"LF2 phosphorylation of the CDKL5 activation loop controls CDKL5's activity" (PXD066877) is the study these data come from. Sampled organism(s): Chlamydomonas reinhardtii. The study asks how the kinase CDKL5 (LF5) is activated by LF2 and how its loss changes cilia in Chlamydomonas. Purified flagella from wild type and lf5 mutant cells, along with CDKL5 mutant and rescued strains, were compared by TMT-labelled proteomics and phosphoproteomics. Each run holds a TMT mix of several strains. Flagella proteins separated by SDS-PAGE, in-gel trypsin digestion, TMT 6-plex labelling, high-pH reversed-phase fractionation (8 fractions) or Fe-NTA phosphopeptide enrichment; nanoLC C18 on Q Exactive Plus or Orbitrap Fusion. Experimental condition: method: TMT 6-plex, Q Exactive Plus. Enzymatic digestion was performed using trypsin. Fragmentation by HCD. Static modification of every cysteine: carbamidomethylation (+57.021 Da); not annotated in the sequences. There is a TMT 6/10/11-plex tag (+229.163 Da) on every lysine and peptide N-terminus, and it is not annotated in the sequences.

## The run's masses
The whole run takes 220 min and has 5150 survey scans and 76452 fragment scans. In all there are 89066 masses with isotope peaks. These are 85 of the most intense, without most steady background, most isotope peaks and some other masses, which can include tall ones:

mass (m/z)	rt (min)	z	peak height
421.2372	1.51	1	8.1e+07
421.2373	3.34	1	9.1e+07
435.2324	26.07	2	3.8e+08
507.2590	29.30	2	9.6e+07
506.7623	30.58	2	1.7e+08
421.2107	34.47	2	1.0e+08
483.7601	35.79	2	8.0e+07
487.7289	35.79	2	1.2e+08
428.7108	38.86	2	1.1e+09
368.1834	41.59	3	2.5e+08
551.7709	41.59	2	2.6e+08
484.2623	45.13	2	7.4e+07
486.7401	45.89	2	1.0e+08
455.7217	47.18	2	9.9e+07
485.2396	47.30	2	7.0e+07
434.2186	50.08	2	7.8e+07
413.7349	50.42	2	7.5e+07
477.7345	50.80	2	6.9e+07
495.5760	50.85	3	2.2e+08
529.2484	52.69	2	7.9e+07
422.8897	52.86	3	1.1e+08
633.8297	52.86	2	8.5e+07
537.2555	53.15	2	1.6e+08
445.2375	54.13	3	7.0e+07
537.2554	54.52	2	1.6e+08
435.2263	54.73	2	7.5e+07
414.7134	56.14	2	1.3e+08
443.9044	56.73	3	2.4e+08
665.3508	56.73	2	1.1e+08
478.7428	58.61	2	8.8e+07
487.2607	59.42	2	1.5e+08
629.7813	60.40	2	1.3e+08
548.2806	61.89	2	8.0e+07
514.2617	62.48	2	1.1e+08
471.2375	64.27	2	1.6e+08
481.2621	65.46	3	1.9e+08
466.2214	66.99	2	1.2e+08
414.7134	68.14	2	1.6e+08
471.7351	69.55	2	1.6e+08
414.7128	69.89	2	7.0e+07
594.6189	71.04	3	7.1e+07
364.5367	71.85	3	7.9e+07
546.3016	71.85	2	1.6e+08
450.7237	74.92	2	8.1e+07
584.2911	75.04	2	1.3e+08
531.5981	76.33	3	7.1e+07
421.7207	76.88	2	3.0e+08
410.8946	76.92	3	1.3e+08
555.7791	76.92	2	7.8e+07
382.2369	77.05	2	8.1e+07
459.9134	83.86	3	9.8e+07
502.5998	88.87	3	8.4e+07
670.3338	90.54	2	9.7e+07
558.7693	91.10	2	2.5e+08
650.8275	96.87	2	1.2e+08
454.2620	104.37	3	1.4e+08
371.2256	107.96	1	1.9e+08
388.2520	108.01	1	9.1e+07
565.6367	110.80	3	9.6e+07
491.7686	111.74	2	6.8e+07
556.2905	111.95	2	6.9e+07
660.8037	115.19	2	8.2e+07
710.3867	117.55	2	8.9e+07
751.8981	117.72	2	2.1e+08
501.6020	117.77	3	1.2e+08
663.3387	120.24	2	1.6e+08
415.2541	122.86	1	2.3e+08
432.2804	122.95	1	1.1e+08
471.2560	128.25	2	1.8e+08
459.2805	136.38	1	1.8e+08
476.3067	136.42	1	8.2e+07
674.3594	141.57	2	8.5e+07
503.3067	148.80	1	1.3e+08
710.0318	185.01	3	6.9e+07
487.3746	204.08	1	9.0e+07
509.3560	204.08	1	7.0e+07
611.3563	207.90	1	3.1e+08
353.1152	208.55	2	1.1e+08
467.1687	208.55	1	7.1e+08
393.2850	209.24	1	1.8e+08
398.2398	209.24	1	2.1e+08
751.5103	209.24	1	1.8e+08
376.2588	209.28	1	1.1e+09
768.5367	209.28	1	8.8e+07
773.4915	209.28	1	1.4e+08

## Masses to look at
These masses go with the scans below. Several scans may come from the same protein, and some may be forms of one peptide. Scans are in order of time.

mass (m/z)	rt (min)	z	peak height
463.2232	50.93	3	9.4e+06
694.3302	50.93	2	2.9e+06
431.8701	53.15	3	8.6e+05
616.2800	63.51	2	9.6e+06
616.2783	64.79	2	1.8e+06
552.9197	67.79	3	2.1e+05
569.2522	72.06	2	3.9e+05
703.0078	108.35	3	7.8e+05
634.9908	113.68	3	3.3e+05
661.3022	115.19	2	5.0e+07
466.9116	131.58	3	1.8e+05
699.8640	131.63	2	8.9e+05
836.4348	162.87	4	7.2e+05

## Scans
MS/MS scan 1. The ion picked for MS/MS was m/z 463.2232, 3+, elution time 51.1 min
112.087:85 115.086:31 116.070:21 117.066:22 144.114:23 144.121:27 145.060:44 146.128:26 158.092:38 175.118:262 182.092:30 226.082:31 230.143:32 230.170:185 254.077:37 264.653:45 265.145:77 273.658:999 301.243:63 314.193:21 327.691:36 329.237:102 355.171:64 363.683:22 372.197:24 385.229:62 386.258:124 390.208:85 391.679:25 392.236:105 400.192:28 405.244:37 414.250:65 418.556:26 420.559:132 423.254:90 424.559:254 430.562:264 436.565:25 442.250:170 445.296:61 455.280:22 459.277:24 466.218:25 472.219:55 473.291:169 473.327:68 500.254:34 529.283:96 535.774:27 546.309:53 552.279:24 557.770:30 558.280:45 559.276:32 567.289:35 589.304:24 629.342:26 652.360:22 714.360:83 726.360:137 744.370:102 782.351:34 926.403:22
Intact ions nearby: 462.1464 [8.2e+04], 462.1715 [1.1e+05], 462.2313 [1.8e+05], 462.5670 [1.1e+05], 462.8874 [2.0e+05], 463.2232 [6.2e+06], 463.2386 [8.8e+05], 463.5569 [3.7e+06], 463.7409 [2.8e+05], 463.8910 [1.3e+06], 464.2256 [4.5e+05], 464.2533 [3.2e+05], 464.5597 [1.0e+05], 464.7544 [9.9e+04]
Leading candidate: VGSS[+79.9663]SDSGARR
Probability: 0.50
Next best: VGSSS[+79.9663]DSGARR (0.45)
Protein: Protein kinase domain-containing protein (CHLRE_17g739250v5, A0A2K3CRL8)
Fragment matches for the leading candidate:
- y(1), 175.118
- y(4), 459.277
- y(4)++, 230.143
- y(5), 546.309
- y(5)++, 273.658
- b(1), 329.237
- b(2), 386.258
- b(3), 473.291
- y(1)-NH3, 158.092
- y(2)-NH3, 314.193
- y(3)-NH3, 385.229
- y(4)-NH3, 442.250
- y(5)-NH3, 529.283
- y(5)-H2O++, 264.653
- y(5)-NH3++, 265.145
- b(3)-H2O, 455.280
- b(5)-H3PO4, 629.342
- b(6)-H3PO4, 744.370
- b(10)-H3PO4++, 558.280
- a(1), 301.243
- a(3), 445.296
- p-H3PO4+++, 430.562
- GS-CO internal, 117.066
- GS internal, 145.060
- SGAR internal, 372.197
- imm R-NH3, 112.087
- intact tag, 230.170

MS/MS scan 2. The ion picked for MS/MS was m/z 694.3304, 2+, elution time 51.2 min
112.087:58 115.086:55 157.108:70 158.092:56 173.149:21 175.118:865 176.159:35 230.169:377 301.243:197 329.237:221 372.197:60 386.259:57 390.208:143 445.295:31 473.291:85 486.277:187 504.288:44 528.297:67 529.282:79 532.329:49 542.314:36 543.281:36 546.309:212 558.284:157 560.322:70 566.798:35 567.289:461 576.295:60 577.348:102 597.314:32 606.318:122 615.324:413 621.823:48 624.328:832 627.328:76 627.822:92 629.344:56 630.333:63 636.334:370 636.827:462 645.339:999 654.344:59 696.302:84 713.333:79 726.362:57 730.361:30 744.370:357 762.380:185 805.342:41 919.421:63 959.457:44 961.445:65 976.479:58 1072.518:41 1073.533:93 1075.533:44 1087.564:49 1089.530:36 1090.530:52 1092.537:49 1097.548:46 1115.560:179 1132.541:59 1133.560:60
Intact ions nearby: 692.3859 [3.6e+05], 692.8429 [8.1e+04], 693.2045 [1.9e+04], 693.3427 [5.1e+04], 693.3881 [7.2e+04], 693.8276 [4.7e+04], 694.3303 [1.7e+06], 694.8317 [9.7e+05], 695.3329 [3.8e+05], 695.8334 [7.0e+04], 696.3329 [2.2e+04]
Leading candidate: VGSSS[+79.9663]DSGARR
Probability: 0.85
Next best: VGSSSDS[+79.9663]GARR (0.10)
Protein: Protein kinase domain-containing protein (CHLRE_17g739250v5, A0A2K3CRL8)
Fragment matches for the leading candidate:
- y(1), 175.118
- y(5), 546.309
- b(1), 329.237
- b(2), 386.259
- b(3), 473.291
- b(4), 560.322
- y(1)-H2O, 157.108
- y(1)-NH3, 158.092
- y(5)-H2O, 528.297
- y(5)-NH3, 529.282
- y(7)-H3PO4, 730.361
- y(10)-H3PO4, 961.445
- b(4)-H2O, 542.314
- b(5)-H3PO4, 629.344
- b(6)-H3PO4, 744.370
- b(9)-H3PO4, 959.457
- b(10)-H3PO4, 1115.560
- b(10)-H3PO4++, 558.284
- a(1), 301.243
- a(3), 445.295
- a(4), 532.329
- p-H3PO4++, 645.339
- SGAR internal, 372.197
- imm R-NH3, 112.087
- intact tag, 230.169

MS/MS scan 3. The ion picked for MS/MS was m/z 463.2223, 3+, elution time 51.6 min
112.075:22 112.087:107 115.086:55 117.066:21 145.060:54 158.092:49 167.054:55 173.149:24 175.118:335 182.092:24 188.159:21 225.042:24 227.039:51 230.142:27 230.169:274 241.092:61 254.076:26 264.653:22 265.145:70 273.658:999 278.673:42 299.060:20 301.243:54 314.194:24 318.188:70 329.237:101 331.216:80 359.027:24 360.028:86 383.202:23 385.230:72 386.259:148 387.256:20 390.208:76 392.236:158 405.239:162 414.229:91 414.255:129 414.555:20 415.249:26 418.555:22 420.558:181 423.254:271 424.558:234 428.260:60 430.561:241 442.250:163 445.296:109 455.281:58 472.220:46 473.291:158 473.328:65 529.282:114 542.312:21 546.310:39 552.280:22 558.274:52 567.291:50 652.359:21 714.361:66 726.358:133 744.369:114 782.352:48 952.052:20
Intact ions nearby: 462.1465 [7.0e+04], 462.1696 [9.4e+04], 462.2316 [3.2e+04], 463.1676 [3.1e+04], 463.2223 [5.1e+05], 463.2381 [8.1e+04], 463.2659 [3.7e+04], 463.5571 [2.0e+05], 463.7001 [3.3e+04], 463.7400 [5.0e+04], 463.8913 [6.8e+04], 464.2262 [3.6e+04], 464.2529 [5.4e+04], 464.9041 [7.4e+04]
Leading candidate: VGSS[+79.9663]SDSGARR
Probability: 0.45
Next best: VGSSS[+79.9663]DSGARR (0.40); VGS[+79.9663]SSDSGARR (0.10)
Protein: Protein kinase domain-containing protein (CHLRE_17g739250v5, A0A2K3CRL8)
Fragment matches for the leading candidate:
- y(1), 175.118
- y(2), 331.216
- y(4)++, 230.142
- y(5), 546.310
- y(5)++, 273.658
- b(1), 329.237
- b(2), 386.259
- b(3), 473.291
- y(1)-NH3, 158.092
- y(2)-NH3, 314.194
- y(3)-NH3, 385.230
- y(4)-NH3, 442.250
- y(5)-NH3, 529.282
- y(5)-H2O++, 264.653
- y(5)-NH3++, 265.145
- b(3)-H2O, 455.281
- b(4)-H3PO4, 542.312
- b(6)-H3PO4, 744.369
- a(1), 301.243
- a(3), 445.296
- p-H3PO4+++, 430.561
- GS-CO internal, 117.066
- GS internal, 145.060
- imm R-NH3, 112.087
- intact tag, 230.169

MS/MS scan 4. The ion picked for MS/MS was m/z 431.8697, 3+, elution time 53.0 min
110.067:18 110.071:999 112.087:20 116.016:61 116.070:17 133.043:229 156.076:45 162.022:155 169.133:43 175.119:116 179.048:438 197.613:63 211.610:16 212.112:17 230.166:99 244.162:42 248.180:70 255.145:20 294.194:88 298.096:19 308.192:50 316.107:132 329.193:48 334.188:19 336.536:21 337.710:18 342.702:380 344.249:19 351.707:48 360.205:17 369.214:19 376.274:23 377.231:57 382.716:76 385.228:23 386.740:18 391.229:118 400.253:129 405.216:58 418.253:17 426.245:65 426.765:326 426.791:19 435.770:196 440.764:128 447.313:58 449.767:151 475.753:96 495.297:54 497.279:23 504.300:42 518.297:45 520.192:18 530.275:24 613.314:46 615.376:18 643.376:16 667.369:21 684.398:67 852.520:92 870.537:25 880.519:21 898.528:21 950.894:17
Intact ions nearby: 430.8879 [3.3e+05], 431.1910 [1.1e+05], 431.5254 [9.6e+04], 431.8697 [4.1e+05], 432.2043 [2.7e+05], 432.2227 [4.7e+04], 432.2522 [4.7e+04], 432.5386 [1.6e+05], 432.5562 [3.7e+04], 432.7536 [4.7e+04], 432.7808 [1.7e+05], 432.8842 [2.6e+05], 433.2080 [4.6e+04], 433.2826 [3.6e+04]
Leading candidate: RTQS[+79.9663]PVHC
Probability: 0.75
Next best: none in contention
Protein: Uncharacterized protein (CHLRE_07g345800v5, A8ITW6), if the peptide is right
Fragment matches:
- y(1), 179.048
- y(2), 316.107
- b(2)++, 244.162
- b(3), 615.376
- b(3)++, 308.192
- y(2)-H2O, 298.096
- b(4)-H3PO4, 684.398
- b(4)-H3PO4++, 342.702
- b(5)-H3PO4++, 391.229
- b(6)-H3PO4, 880.519
- b(6)-H3PO4++, 440.764
- PVH internal, 334.188
- imm H, 110.071
- imm R-NH3, 112.087
- imm C(cam), 133.043

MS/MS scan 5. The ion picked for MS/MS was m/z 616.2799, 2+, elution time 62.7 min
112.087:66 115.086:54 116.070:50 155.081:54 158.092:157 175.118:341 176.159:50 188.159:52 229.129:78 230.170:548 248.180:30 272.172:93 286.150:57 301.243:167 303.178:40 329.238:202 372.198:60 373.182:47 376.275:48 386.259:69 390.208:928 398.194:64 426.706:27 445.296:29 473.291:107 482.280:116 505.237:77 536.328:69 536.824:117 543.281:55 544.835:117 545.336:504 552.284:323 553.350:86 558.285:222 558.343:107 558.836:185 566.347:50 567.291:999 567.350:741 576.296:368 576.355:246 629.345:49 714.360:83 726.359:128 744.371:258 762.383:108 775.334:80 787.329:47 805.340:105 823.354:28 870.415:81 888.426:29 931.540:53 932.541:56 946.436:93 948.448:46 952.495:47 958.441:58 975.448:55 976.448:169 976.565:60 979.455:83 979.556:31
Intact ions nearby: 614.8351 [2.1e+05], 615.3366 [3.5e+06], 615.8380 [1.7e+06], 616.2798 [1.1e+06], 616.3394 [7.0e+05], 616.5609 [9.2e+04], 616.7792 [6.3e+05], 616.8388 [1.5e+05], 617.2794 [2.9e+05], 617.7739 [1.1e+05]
Relative to scan 2, this peptide measures about 156.10 Da lighter. The peaks in common include scan 2's b(1), b(2), b(3) and y(1). Shifted by that mass: scan 2's y(5) to 390.208 (y(4) here).
Leading candidate: VGSS[+79.9663]SDSGAR
Probability: 0.60
Next best: VGSSS[+79.9663]DSGAR (0.40)
Protein: Protein kinase domain-containing protein (CHLRE_17g739250v5, A0A2K3CRL8)
Fragment matches for the leading candidate:
- y(1), 175.118
- y(3), 303.178
- y(4), 390.208
- y(5), 505.237
- b(1), 329.238
- b(2), 386.259
- b(3), 473.291
- y(1)-NH3, 158.092
- y(2)-NH3, 229.129
- y(3)-NH3, 286.150
- y(4)-H2O, 372.198
- y(4)-NH3, 373.182
- y(9)-H3PO4, 805.340
- b(5)-H3PO4, 629.345
- b(6)-H3PO4, 744.371
- b(8)-H3PO4, 888.426
- a(1), 301.243
- a(3), 445.296
- p-H3PO4++, 567.291
- imm R-NH3, 112.087
- intact tag, 230.170

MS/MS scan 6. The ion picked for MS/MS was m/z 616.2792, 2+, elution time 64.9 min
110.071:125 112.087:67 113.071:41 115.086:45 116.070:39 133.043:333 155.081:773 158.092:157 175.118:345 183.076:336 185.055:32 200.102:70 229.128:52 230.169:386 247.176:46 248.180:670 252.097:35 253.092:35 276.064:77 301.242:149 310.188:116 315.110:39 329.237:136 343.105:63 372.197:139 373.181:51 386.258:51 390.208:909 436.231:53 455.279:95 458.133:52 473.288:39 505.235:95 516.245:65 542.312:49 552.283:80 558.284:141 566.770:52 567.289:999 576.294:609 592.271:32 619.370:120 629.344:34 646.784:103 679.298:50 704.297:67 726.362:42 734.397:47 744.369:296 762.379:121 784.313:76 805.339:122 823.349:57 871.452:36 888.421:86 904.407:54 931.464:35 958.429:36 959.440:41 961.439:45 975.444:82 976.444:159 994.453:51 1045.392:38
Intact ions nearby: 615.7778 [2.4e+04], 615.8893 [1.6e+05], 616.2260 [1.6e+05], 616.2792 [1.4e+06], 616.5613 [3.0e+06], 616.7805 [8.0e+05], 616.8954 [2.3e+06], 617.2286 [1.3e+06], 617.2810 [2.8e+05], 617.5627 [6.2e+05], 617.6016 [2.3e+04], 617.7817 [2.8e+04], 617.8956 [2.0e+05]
Compared with scan 2, this peptide measures about 156.10 Da lighter. The peaks in common include that scan's b(1), b(2) and y(1). Moved by the same mass: scan 2's y(5) to 390.208 (y(4) here).
Leading candidate: VGS[+79.9663]SSDSGAR
Probability: 0.85
Next best: VGSS[+79.9663]SDSGAR (0.10)
Protein: Protein kinase domain-containing protein (CHLRE_17g739250v5, A0A2K3CRL8)
Fragment matches for the leading candidate:
- y(1), 175.118
- y(4), 390.208
- y(5), 505.235
- y(6), 592.271
- y(7), 679.298
- b(1), 329.237
- b(2), 386.258
- y(1)-NH3, 158.092
- y(2)-NH3, 229.128
- y(4)-H2O, 372.197
- y(4)-NH3, 373.181
- y(9)-H3PO4, 805.339
- b(3)-H3PO4, 455.279
- b(4)-H3PO4, 542.312
- b(5)-H3PO4, 629.344
- b(6)-H3PO4, 744.369
- b(8)-H3PO4, 888.421
- a(1), 301.242
- p-H3PO4++, 567.289
- imm R-NH3, 112.087
- intact tag, 230.169

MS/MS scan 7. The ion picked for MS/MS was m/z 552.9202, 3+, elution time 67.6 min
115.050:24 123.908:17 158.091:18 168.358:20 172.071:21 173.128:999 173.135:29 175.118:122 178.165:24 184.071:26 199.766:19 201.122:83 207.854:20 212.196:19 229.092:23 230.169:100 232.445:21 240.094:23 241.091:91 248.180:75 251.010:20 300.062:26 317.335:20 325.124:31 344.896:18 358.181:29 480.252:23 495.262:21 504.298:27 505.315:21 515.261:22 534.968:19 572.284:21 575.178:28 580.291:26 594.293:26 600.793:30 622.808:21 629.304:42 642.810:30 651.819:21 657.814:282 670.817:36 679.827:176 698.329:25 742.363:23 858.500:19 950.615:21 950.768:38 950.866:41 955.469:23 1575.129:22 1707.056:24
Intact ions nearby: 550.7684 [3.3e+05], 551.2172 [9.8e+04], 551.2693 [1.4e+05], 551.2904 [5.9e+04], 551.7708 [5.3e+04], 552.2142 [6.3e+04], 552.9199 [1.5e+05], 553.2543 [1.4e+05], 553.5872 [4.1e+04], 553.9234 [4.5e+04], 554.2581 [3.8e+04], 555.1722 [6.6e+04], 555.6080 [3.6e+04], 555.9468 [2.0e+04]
Leading candidate: unknown

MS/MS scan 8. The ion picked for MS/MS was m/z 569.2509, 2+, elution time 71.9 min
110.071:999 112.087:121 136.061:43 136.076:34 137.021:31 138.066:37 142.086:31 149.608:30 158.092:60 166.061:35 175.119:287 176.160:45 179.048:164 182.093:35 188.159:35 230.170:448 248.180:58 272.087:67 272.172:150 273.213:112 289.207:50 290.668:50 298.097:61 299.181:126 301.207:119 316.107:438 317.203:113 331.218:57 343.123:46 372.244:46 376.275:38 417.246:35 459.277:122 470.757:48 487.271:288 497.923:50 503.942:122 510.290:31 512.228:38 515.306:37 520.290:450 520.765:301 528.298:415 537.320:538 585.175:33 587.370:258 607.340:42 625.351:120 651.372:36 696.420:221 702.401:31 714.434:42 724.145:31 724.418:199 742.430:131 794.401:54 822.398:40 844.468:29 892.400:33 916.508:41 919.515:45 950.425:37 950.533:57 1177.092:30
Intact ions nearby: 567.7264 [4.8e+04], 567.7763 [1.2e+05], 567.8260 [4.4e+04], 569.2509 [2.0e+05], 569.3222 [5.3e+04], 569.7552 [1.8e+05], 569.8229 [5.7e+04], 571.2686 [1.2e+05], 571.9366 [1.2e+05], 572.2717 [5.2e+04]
Leading candidate: TQS[+79.9663]PVHC
Probability: 0.90
Next best: none in contention
Protein: Uncharacterized protein (CHLRE_07g345800v5, A8ITW6)
Fragment matches:
- y(1), 179.048
- y(2), 316.107
- y(4), 512.228
- b(1), 331.218
- b(2), 459.277
- b(5), 822.398
- y(2)-H2O, 298.097
- b(3)-H3PO4, 528.298
- b(4)-H3PO4, 625.351
- b(5)-H3PO4, 724.418
- a(5), 794.401
- imm H, 110.071
- intact tag, 230.170

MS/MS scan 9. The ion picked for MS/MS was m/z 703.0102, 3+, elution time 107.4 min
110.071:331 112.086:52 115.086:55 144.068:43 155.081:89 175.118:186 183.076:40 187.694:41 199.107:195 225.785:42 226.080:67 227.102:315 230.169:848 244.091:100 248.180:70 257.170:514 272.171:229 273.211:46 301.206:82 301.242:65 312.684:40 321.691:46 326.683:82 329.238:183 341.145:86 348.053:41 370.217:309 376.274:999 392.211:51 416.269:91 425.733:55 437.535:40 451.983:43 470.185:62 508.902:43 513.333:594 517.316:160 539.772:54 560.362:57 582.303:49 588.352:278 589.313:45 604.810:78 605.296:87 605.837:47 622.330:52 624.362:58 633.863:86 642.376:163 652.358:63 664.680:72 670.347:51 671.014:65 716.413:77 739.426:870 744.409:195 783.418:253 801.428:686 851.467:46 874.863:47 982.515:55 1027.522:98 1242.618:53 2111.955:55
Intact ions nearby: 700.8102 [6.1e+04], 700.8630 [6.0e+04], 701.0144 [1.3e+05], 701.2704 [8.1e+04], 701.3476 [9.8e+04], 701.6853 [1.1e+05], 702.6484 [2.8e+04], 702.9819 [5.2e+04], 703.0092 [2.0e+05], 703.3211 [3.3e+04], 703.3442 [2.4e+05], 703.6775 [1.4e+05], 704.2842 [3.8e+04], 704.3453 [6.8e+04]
Leading candidate: VSTASS[+79.9663]GPENEPEHK
Probability: 0.60
Next best: VSTAS[+79.9663]SGPENEPEHK (0.35)
Protein: Protein kinase domain-containing protein (CHLRE_17g739250v5, A0A2K3CRL8)
Fragment matches for the leading candidate:
- y(1), 376.274
- y(2), 513.333
- y(2)++, 257.170
- y(3), 642.376
- y(3)++, 321.691
- y(4), 739.426
- y(4)++, 370.217
- y(6), 982.515
- y(8)++, 604.810
- b(1), 329.238
- b(2), 416.269
- b(3), 517.316
- b(4), 588.352
- y(3)-H2O, 624.362
- y(3)-H2O++, 312.684
- y(5)-H2O++, 425.733
- b(6)-H3PO4, 744.409
- b(7)-H3PO4, 801.428
- b(9)-H3PO4, 1027.522
- a(1), 301.242
- a(4), 560.362
- p-H3PO4+++, 670.347
- GP internal, 155.081
- PE-CO internal, 199.107
- EN-H2O internal, 226.080
- PE internal, 227.102
- EN internal, 244.091
- PEN internal, 341.145
- PENE internal, 470.185
- imm H, 110.071
- intact tag, 230.169

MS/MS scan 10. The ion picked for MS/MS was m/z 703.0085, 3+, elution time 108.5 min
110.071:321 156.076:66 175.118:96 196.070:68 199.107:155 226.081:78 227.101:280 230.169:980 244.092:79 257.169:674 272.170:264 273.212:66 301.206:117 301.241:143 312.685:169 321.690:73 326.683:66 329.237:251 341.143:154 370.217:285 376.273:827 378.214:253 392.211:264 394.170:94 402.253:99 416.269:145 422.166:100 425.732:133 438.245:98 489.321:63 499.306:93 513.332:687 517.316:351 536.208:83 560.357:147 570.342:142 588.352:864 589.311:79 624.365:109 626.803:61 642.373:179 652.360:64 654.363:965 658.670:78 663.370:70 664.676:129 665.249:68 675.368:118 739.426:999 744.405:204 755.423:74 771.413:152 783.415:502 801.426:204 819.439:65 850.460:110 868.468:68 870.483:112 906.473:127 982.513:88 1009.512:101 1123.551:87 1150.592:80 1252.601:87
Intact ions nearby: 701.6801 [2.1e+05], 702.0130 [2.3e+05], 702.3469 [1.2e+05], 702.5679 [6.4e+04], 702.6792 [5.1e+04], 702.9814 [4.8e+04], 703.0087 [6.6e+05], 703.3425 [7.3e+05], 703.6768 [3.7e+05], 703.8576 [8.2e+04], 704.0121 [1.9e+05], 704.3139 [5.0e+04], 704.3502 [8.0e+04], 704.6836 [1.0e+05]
Leading candidate: VSTASS[+79.9663]GPENEPEHK
Probability: 0.80
Next best: VSTAS[+79.9663]SGPENEPEHK (0.20)
Protein: Protein kinase domain-containing protein (CHLRE_17g739250v5, A0A2K3CRL8)
Fragment matches for the leading candidate:
- y(1), 376.273
- y(2), 513.332
- y(2)++, 257.169
- y(3), 642.373
- y(3)++, 321.690
- y(4), 739.426
- y(4)++, 370.217
- y(5), 868.468
- y(6), 982.513
- b(1), 329.237
- b(2), 416.269
- b(3), 517.316
- b(4), 588.352
- y(3)-H2O, 624.365
- y(3)-H2O++, 312.685
- y(5)-H2O, 850.460
- y(5)-H2O++, 425.732
- b(3)-H2O, 499.306
- b(4)-H2O, 570.342
- b(6)-H3PO4, 744.405
- b(7)-H3PO4, 801.426
- a(1), 301.241
- a(3), 489.321
- a(4), 560.357
- PE-CO internal, 199.107
- EN-H2O internal, 226.081
- PE internal, 227.101
- EN internal, 244.092
- PEN internal, 341.143
- imm H, 110.071
- intact tag, 230.169

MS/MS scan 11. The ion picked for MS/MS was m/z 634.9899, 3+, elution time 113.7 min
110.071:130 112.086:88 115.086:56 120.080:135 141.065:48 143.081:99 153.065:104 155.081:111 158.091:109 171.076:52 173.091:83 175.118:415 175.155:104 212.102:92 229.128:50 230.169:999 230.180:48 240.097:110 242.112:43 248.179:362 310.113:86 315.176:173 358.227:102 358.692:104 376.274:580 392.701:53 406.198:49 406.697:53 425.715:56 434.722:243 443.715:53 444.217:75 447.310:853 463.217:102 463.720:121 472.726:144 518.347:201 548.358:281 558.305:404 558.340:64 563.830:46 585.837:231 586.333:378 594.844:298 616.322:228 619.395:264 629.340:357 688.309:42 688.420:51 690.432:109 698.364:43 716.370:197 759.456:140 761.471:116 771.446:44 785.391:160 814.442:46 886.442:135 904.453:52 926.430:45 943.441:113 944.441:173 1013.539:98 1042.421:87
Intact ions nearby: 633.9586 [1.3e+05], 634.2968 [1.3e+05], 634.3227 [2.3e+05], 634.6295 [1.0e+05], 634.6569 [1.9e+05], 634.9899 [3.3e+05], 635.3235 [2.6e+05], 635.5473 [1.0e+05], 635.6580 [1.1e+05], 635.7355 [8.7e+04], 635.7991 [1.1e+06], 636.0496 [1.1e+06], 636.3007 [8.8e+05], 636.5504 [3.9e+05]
Leading candidate: GAAEASSTAAAS[+79.9663]ATAK
Probability: 0.98
Next best: none in contention
Protein: Protein kinase domain-containing protein (CHLRE_17g739250v5, A0A2K3CRL8)
Fragment matches:
- y(1), 376.274
- y(2), 447.310
- y(3), 548.358
- y(4), 619.395
- b(2), 358.227
- b(4), 558.305
- b(5), 629.340
- b(6), 716.370
- b(8), 904.453
- y(5)-H3PO4, 688.420
- y(6)-H3PO4, 759.456
- b(6)-H2O, 698.364
- b(7)-H2O, 785.391
- b(8)-H2O, 886.442
- intact tag, 230.169

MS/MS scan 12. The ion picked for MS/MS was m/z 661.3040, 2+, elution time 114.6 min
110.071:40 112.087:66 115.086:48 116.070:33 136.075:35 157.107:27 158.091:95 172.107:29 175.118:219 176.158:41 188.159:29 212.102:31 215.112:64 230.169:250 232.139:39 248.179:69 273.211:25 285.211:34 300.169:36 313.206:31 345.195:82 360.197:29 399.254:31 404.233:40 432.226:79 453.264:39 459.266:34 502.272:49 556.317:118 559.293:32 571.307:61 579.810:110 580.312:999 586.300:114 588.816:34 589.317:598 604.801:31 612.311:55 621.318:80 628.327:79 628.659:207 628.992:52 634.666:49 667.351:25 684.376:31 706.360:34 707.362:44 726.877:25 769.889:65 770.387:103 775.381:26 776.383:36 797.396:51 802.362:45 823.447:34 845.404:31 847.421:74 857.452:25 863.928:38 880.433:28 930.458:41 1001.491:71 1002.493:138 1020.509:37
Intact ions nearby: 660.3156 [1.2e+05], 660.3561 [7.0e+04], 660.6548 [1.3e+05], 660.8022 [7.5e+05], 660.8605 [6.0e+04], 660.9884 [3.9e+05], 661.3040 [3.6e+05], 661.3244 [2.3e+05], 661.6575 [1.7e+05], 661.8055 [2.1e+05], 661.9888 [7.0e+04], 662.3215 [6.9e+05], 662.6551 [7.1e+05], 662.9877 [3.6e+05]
Leading candidate: DTY[+79.9663]AASTAGR
Probability: 0.15
Next best: DTYAAS[+79.9663]TAGR (0.10)
Protein: Uncharacterized protein (CHLRE_06g254500v5, A0A2K3DM99), if the peptide is right
Fragment matches for the leading candidate:
- y(1), 175.118
- y(2), 232.139
- y(4), 404.233
- b(1), 345.195
- y(1)-H2O, 157.107
- y(1)-NH3, 158.091
- y(2)-NH3, 215.112
- p-H3PO4++, 612.311
- imm R-NH3, 112.087
- imm Y, 136.075
- intact tag, 230.169

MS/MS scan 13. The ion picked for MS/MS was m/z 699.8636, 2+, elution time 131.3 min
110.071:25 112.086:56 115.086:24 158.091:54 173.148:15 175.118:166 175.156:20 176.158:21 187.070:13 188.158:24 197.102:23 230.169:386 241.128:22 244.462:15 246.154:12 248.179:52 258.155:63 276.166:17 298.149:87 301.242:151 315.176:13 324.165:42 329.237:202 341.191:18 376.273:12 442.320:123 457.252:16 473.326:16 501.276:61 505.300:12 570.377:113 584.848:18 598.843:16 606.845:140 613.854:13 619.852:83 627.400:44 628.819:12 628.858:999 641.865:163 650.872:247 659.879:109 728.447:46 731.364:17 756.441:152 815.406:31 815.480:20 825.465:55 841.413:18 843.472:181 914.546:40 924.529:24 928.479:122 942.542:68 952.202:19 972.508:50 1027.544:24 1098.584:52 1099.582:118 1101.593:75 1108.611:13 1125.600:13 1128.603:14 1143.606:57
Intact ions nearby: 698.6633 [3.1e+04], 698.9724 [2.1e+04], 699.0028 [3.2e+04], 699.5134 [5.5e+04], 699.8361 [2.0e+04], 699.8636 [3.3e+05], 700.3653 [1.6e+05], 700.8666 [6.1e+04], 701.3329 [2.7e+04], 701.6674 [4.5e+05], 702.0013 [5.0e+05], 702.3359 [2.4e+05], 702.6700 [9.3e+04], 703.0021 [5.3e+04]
Leading candidate: VLQGESVTT[+79.9663]R
Probability: 0.60
Next best: VLQGESVT[+79.9663]TR (0.35)
Protein: Protein kinase domain-containing protein (CHLRE_17g739250v5, A0A2K3CRL8)
Fragment matches for the leading candidate:
- y(1), 175.118
- b(1), 329.237
- b(2), 442.320
- b(3), 570.377
- b(4), 627.400
- b(5), 756.441
- b(6), 843.472
- b(7), 942.542
- y(1)-NH3, 158.091
- y(2)-H3PO4, 258.155
- y(7)-H3PO4, 731.364
- y(9)-H3PO4, 972.508
- b(6)-H2O, 825.465
- b(7)-H2O, 924.529
- a(1), 301.242
- a(5), 728.447
- a(6), 815.480
- a(7), 914.546
- p-H3PO4++, 650.872
- imm R-NH3, 112.086
- intact tag, 230.169

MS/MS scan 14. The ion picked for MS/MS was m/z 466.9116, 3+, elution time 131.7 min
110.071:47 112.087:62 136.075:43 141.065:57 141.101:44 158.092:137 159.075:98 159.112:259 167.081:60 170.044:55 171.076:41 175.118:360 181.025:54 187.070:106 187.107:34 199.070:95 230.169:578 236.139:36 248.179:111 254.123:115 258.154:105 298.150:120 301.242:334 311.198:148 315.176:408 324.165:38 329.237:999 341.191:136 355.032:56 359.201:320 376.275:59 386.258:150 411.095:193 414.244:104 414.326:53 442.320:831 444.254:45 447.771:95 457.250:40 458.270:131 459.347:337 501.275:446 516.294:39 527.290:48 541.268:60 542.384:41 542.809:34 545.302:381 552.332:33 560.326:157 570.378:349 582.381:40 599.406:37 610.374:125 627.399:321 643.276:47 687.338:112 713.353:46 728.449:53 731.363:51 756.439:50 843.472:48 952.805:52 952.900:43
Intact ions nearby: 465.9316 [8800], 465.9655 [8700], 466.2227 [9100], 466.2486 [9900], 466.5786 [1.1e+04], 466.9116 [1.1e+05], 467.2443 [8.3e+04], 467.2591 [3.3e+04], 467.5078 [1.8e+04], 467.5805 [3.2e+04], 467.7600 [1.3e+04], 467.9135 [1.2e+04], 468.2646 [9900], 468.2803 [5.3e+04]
Leading candidate: VLQGESVTT[+79.9663]R
Probability: 0.90
Next best: VLQGESVT[+79.9663]TR (0.05)
Protein: Protein kinase domain-containing protein (CHLRE_17g739250v5, A0A2K3CRL8)
Fragment matches for the leading candidate:
- y(1), 175.118
- y(5), 643.276
- b(1), 329.237
- b(2), 442.320
- b(3), 570.378
- b(4), 627.399
- b(5), 756.439
- b(6), 843.472
- y(1)-NH3, 158.092
- y(2)-H3PO4, 258.154
- y(3)-H3PO4, 359.201
- y(4)-H3PO4, 458.270
- y(5)-H3PO4, 545.302
- y(7)-H3PO4, 731.363
- b(4)-NH3, 610.374
- a(1), 301.242
- a(2), 414.326
- a(3), 542.384
- a(4), 599.406
- a(5), 728.449
- GE-CO internal, 159.075
- SV-CO internal, 159.112
- GE internal, 187.070
- SV internal, 187.107
- imm R-NH3, 112.087
- intact tag, 230.169

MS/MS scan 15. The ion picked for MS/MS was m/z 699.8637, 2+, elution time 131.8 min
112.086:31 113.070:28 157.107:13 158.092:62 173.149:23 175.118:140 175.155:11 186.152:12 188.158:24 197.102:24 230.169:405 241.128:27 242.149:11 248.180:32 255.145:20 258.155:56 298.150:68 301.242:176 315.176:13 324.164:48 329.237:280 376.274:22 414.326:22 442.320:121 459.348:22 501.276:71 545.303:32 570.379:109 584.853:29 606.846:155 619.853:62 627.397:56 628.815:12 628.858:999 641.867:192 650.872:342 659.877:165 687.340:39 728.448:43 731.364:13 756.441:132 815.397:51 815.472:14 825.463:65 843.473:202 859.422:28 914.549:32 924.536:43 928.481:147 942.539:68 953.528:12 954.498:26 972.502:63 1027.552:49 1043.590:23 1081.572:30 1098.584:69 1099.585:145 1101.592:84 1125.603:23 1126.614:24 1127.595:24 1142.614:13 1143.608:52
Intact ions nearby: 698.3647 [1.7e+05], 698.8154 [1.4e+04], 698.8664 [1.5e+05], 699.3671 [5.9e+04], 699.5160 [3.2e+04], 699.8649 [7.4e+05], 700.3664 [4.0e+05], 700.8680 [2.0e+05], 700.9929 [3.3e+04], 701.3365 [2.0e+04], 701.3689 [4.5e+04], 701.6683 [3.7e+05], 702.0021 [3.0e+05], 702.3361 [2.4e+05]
Same neutral mass as scan 14, at another charge and at about the same time. Shared peaks include that scan's b(1), b(2), b(3), b(4), b(5), b(6) and y(1).
Leading candidate: VLQGESVTT[+79.9663]R
Probability: 0.99
Next best: none in contention
Protein: Protein kinase domain-containing protein (CHLRE_17g739250v5, A0A2K3CRL8)
Fragment matches:
- y(1), 175.118
- b(1), 329.237
- b(2), 442.320
- b(3), 570.379
- b(4), 627.397
- b(5), 756.441
- b(6), 843.473
- b(7), 942.539
- b(8), 1043.590
- y(1)-H2O, 157.107
- y(1)-NH3, 158.092
- y(2)-H3PO4, 258.155
- y(5)-H3PO4, 545.303
- y(7)-H3PO4, 731.364
- y(8)-H3PO4, 859.422
- y(9)-H3PO4, 972.502
- b(6)-H2O, 825.463
- b(7)-H2O, 924.536
- b(9)-H3PO4, 1126.614
- a(1), 301.242
- a(2), 414.326
- a(5), 728.448
- a(7), 914.549
- p-H3PO4++, 650.872
- imm R-NH3, 112.086
- intact tag, 230.169

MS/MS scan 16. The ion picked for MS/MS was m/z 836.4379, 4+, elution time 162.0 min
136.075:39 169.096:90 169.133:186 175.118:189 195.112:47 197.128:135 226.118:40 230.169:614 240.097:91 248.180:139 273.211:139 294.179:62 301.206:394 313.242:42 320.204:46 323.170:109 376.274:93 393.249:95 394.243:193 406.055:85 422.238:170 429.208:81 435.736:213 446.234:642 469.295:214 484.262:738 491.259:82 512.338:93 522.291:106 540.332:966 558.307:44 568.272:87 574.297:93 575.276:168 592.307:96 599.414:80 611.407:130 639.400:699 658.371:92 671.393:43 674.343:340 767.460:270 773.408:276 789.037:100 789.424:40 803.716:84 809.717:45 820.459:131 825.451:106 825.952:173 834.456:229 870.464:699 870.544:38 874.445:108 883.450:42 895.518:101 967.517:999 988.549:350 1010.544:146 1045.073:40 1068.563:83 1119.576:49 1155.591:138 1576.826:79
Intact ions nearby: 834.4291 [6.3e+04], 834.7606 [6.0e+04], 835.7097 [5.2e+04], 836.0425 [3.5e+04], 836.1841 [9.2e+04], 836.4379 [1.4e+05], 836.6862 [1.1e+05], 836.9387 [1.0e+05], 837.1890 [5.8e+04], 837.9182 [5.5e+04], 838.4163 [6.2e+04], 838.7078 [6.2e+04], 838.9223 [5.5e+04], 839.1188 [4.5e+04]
Leading candidate: APAAVQQN[+0.9840]GS[+79.9663]SSKPPAGVSTPPVVEPSSR via the M+1 peak
Probability: 0.90
Next best: none in contention
Protein: Protein kinase domain-containing protein (CHLRE_17g739250v5, A0A2K3CRL8)
Fragment matches:
- y(1), 175.118
- y(4), 446.234
- y(5), 575.276
- y(6), 674.343
- y(7), 773.408
- y(8), 870.464
- y(8)++, 435.736
- y(9), 967.517
- y(9)++, 484.262
- y(10), 1068.563
- y(11), 1155.591
- y(16), 1576.826
- b(1), 301.206
- b(3), 469.295
- b(4), 540.332
- b(5), 639.400
- b(6), 767.460
- b(7), 895.518
- b(8), 1010.544
- b(13)++, 883.450
- y(4)-NH3, 429.208
- b(13)-H3PO4++, 834.456
- b(13)-H2O++, 874.445
- b(18)-H3PO4++, 1045.073
- a(1), 273.211
- a(4), 512.338
- a(5), 611.407
- PA internal, 169.096
- PV-CO internal, 169.133
- PP internal, 195.112
- PV internal, 197.128
- PAG internal, 226.118
- PPV internal, 294.179
- PPAG internal, 323.170
- PPVV internal, 393.249
- PPAGV internal, 422.238
- PPVVE internal, 522.291
- intact tag, 230.169

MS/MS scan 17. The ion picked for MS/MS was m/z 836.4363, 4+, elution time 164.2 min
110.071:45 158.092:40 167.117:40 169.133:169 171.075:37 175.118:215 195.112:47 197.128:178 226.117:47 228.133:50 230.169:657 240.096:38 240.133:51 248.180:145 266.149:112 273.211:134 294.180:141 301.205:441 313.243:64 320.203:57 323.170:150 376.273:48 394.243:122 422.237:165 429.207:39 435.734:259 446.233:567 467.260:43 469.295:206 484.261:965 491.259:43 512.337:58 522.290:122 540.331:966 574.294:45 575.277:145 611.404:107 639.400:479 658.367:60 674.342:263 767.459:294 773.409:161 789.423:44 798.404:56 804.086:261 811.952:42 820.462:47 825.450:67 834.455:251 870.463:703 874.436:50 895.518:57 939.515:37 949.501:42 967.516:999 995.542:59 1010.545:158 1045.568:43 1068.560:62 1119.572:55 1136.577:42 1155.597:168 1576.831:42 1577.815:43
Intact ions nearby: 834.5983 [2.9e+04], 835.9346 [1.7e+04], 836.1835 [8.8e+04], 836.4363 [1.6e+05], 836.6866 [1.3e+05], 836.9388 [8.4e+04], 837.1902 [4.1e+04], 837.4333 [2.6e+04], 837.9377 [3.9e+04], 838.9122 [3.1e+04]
Leading candidate: APAAVQQN[+0.9840]GS[+79.9663]SSKPPAGVSTPPVVEPSSR via the M+1 peak
Probability: 0.90
Next best: none in contention
Protein: Protein kinase domain-containing protein (CHLRE_17g739250v5, A0A2K3CRL8)
Fragment matches:
- y(1), 175.118
- y(4), 446.233
- y(5), 575.277
- y(6), 674.342
- y(7), 773.409
- y(8), 870.463
- y(8)++, 435.734
- y(9), 967.516
- y(9)++, 484.261
- y(10), 1068.560
- y(11), 1155.597
- y(16), 1576.831
- b(1), 301.205
- b(3), 469.295
- b(4), 540.331
- b(5), 639.400
- b(6), 767.459
- b(7), 895.518
- b(8), 1010.545
- y(1)-NH3, 158.092
- y(4)-NH3, 429.207
- y(9)-H2O, 949.501
- y(19)-H2O++, 1045.568
- b(10)-H3PO4, 1136.577
- b(13)-H3PO4++, 834.455
- b(13)-H2O++, 874.436
- b(17)-H3PO4++, 995.542
- a(1), 273.211
- a(4), 512.337
- a(5), 611.404
- PP-CO internal, 167.117
- PV-CO internal, 169.133
- PP internal, 195.112
- PV internal, 197.128
- PAG internal, 226.117
- VQ internal, 228.133
- PAA internal, 240.133
- PPA internal, 266.149
- PPV internal, 294.180
- PPAG internal, 323.170
- PPAGV internal, 422.237
- PAAVQ internal, 467.260
- PPVVE internal, 522.290
- intact tag, 230.169

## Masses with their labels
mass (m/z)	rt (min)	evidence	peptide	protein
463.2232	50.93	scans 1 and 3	VGSS[+79.9663]SDSGARR (site uncertain)	Protein kinase domain-containing protein (A0A2K3CRL8)
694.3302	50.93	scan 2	VGSSS[+79.9663]DSGARR (site uncertain)	Protein kinase domain-containing protein (A0A2K3CRL8)
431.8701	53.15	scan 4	RTQS[+79.9663]PVHC (uncertain)	Uncharacterized protein (A8ITW6), if the peptide is right
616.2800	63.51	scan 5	VGSS[+79.9663]SDSGAR (site uncertain)	Protein kinase domain-containing protein (A0A2K3CRL8)
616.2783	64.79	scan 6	VGS[+79.9663]SSDSGAR (site uncertain)	Protein kinase domain-containing protein (A0A2K3CRL8)
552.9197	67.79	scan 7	no label	-
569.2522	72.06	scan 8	TQS[+79.9663]PVHC	Uncharacterized protein (A8ITW6)
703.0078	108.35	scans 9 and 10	VSTASS[+79.9663]GPENEPEHK (site uncertain)	Protein kinase domain-containing protein (A0A2K3CRL8)
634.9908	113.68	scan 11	GAAEASSTAAAS[+79.9663]ATAK	Protein kinase domain-containing protein (A0A2K3CRL8)
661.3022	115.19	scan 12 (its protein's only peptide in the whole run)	DTY[+79.9663]AASTAGR (only a guess)	Uncharacterized protein (A0A2K3DM99), if the peptide is right (rests on one peptide)
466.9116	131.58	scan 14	VLQGESVTT[+79.9663]R (site uncertain)	Protein kinase domain-containing protein (A0A2K3CRL8)
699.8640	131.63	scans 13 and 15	VLQGESVTT[+79.9663]R	Protein kinase domain-containing protein (A0A2K3CRL8)
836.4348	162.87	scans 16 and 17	APAAVQQN[+0.9840]GS[+79.9663]SSKPPAGVSTPPVVEPSSR via the M+1 peak	Protein kinase domain-containing protein (A0A2K3CRL8)

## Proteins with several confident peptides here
- Scans 1, 2, 3, 5, 6, 9, 10, 11, 13, 14, 15, 16 and 17: 6 peptides of Protein kinase domain-containing protein (CHLRE_17g739250v5, A0A2K3CRL8). These scans cover residues 13-72, 351-361 and 631-640 of its 742 residues.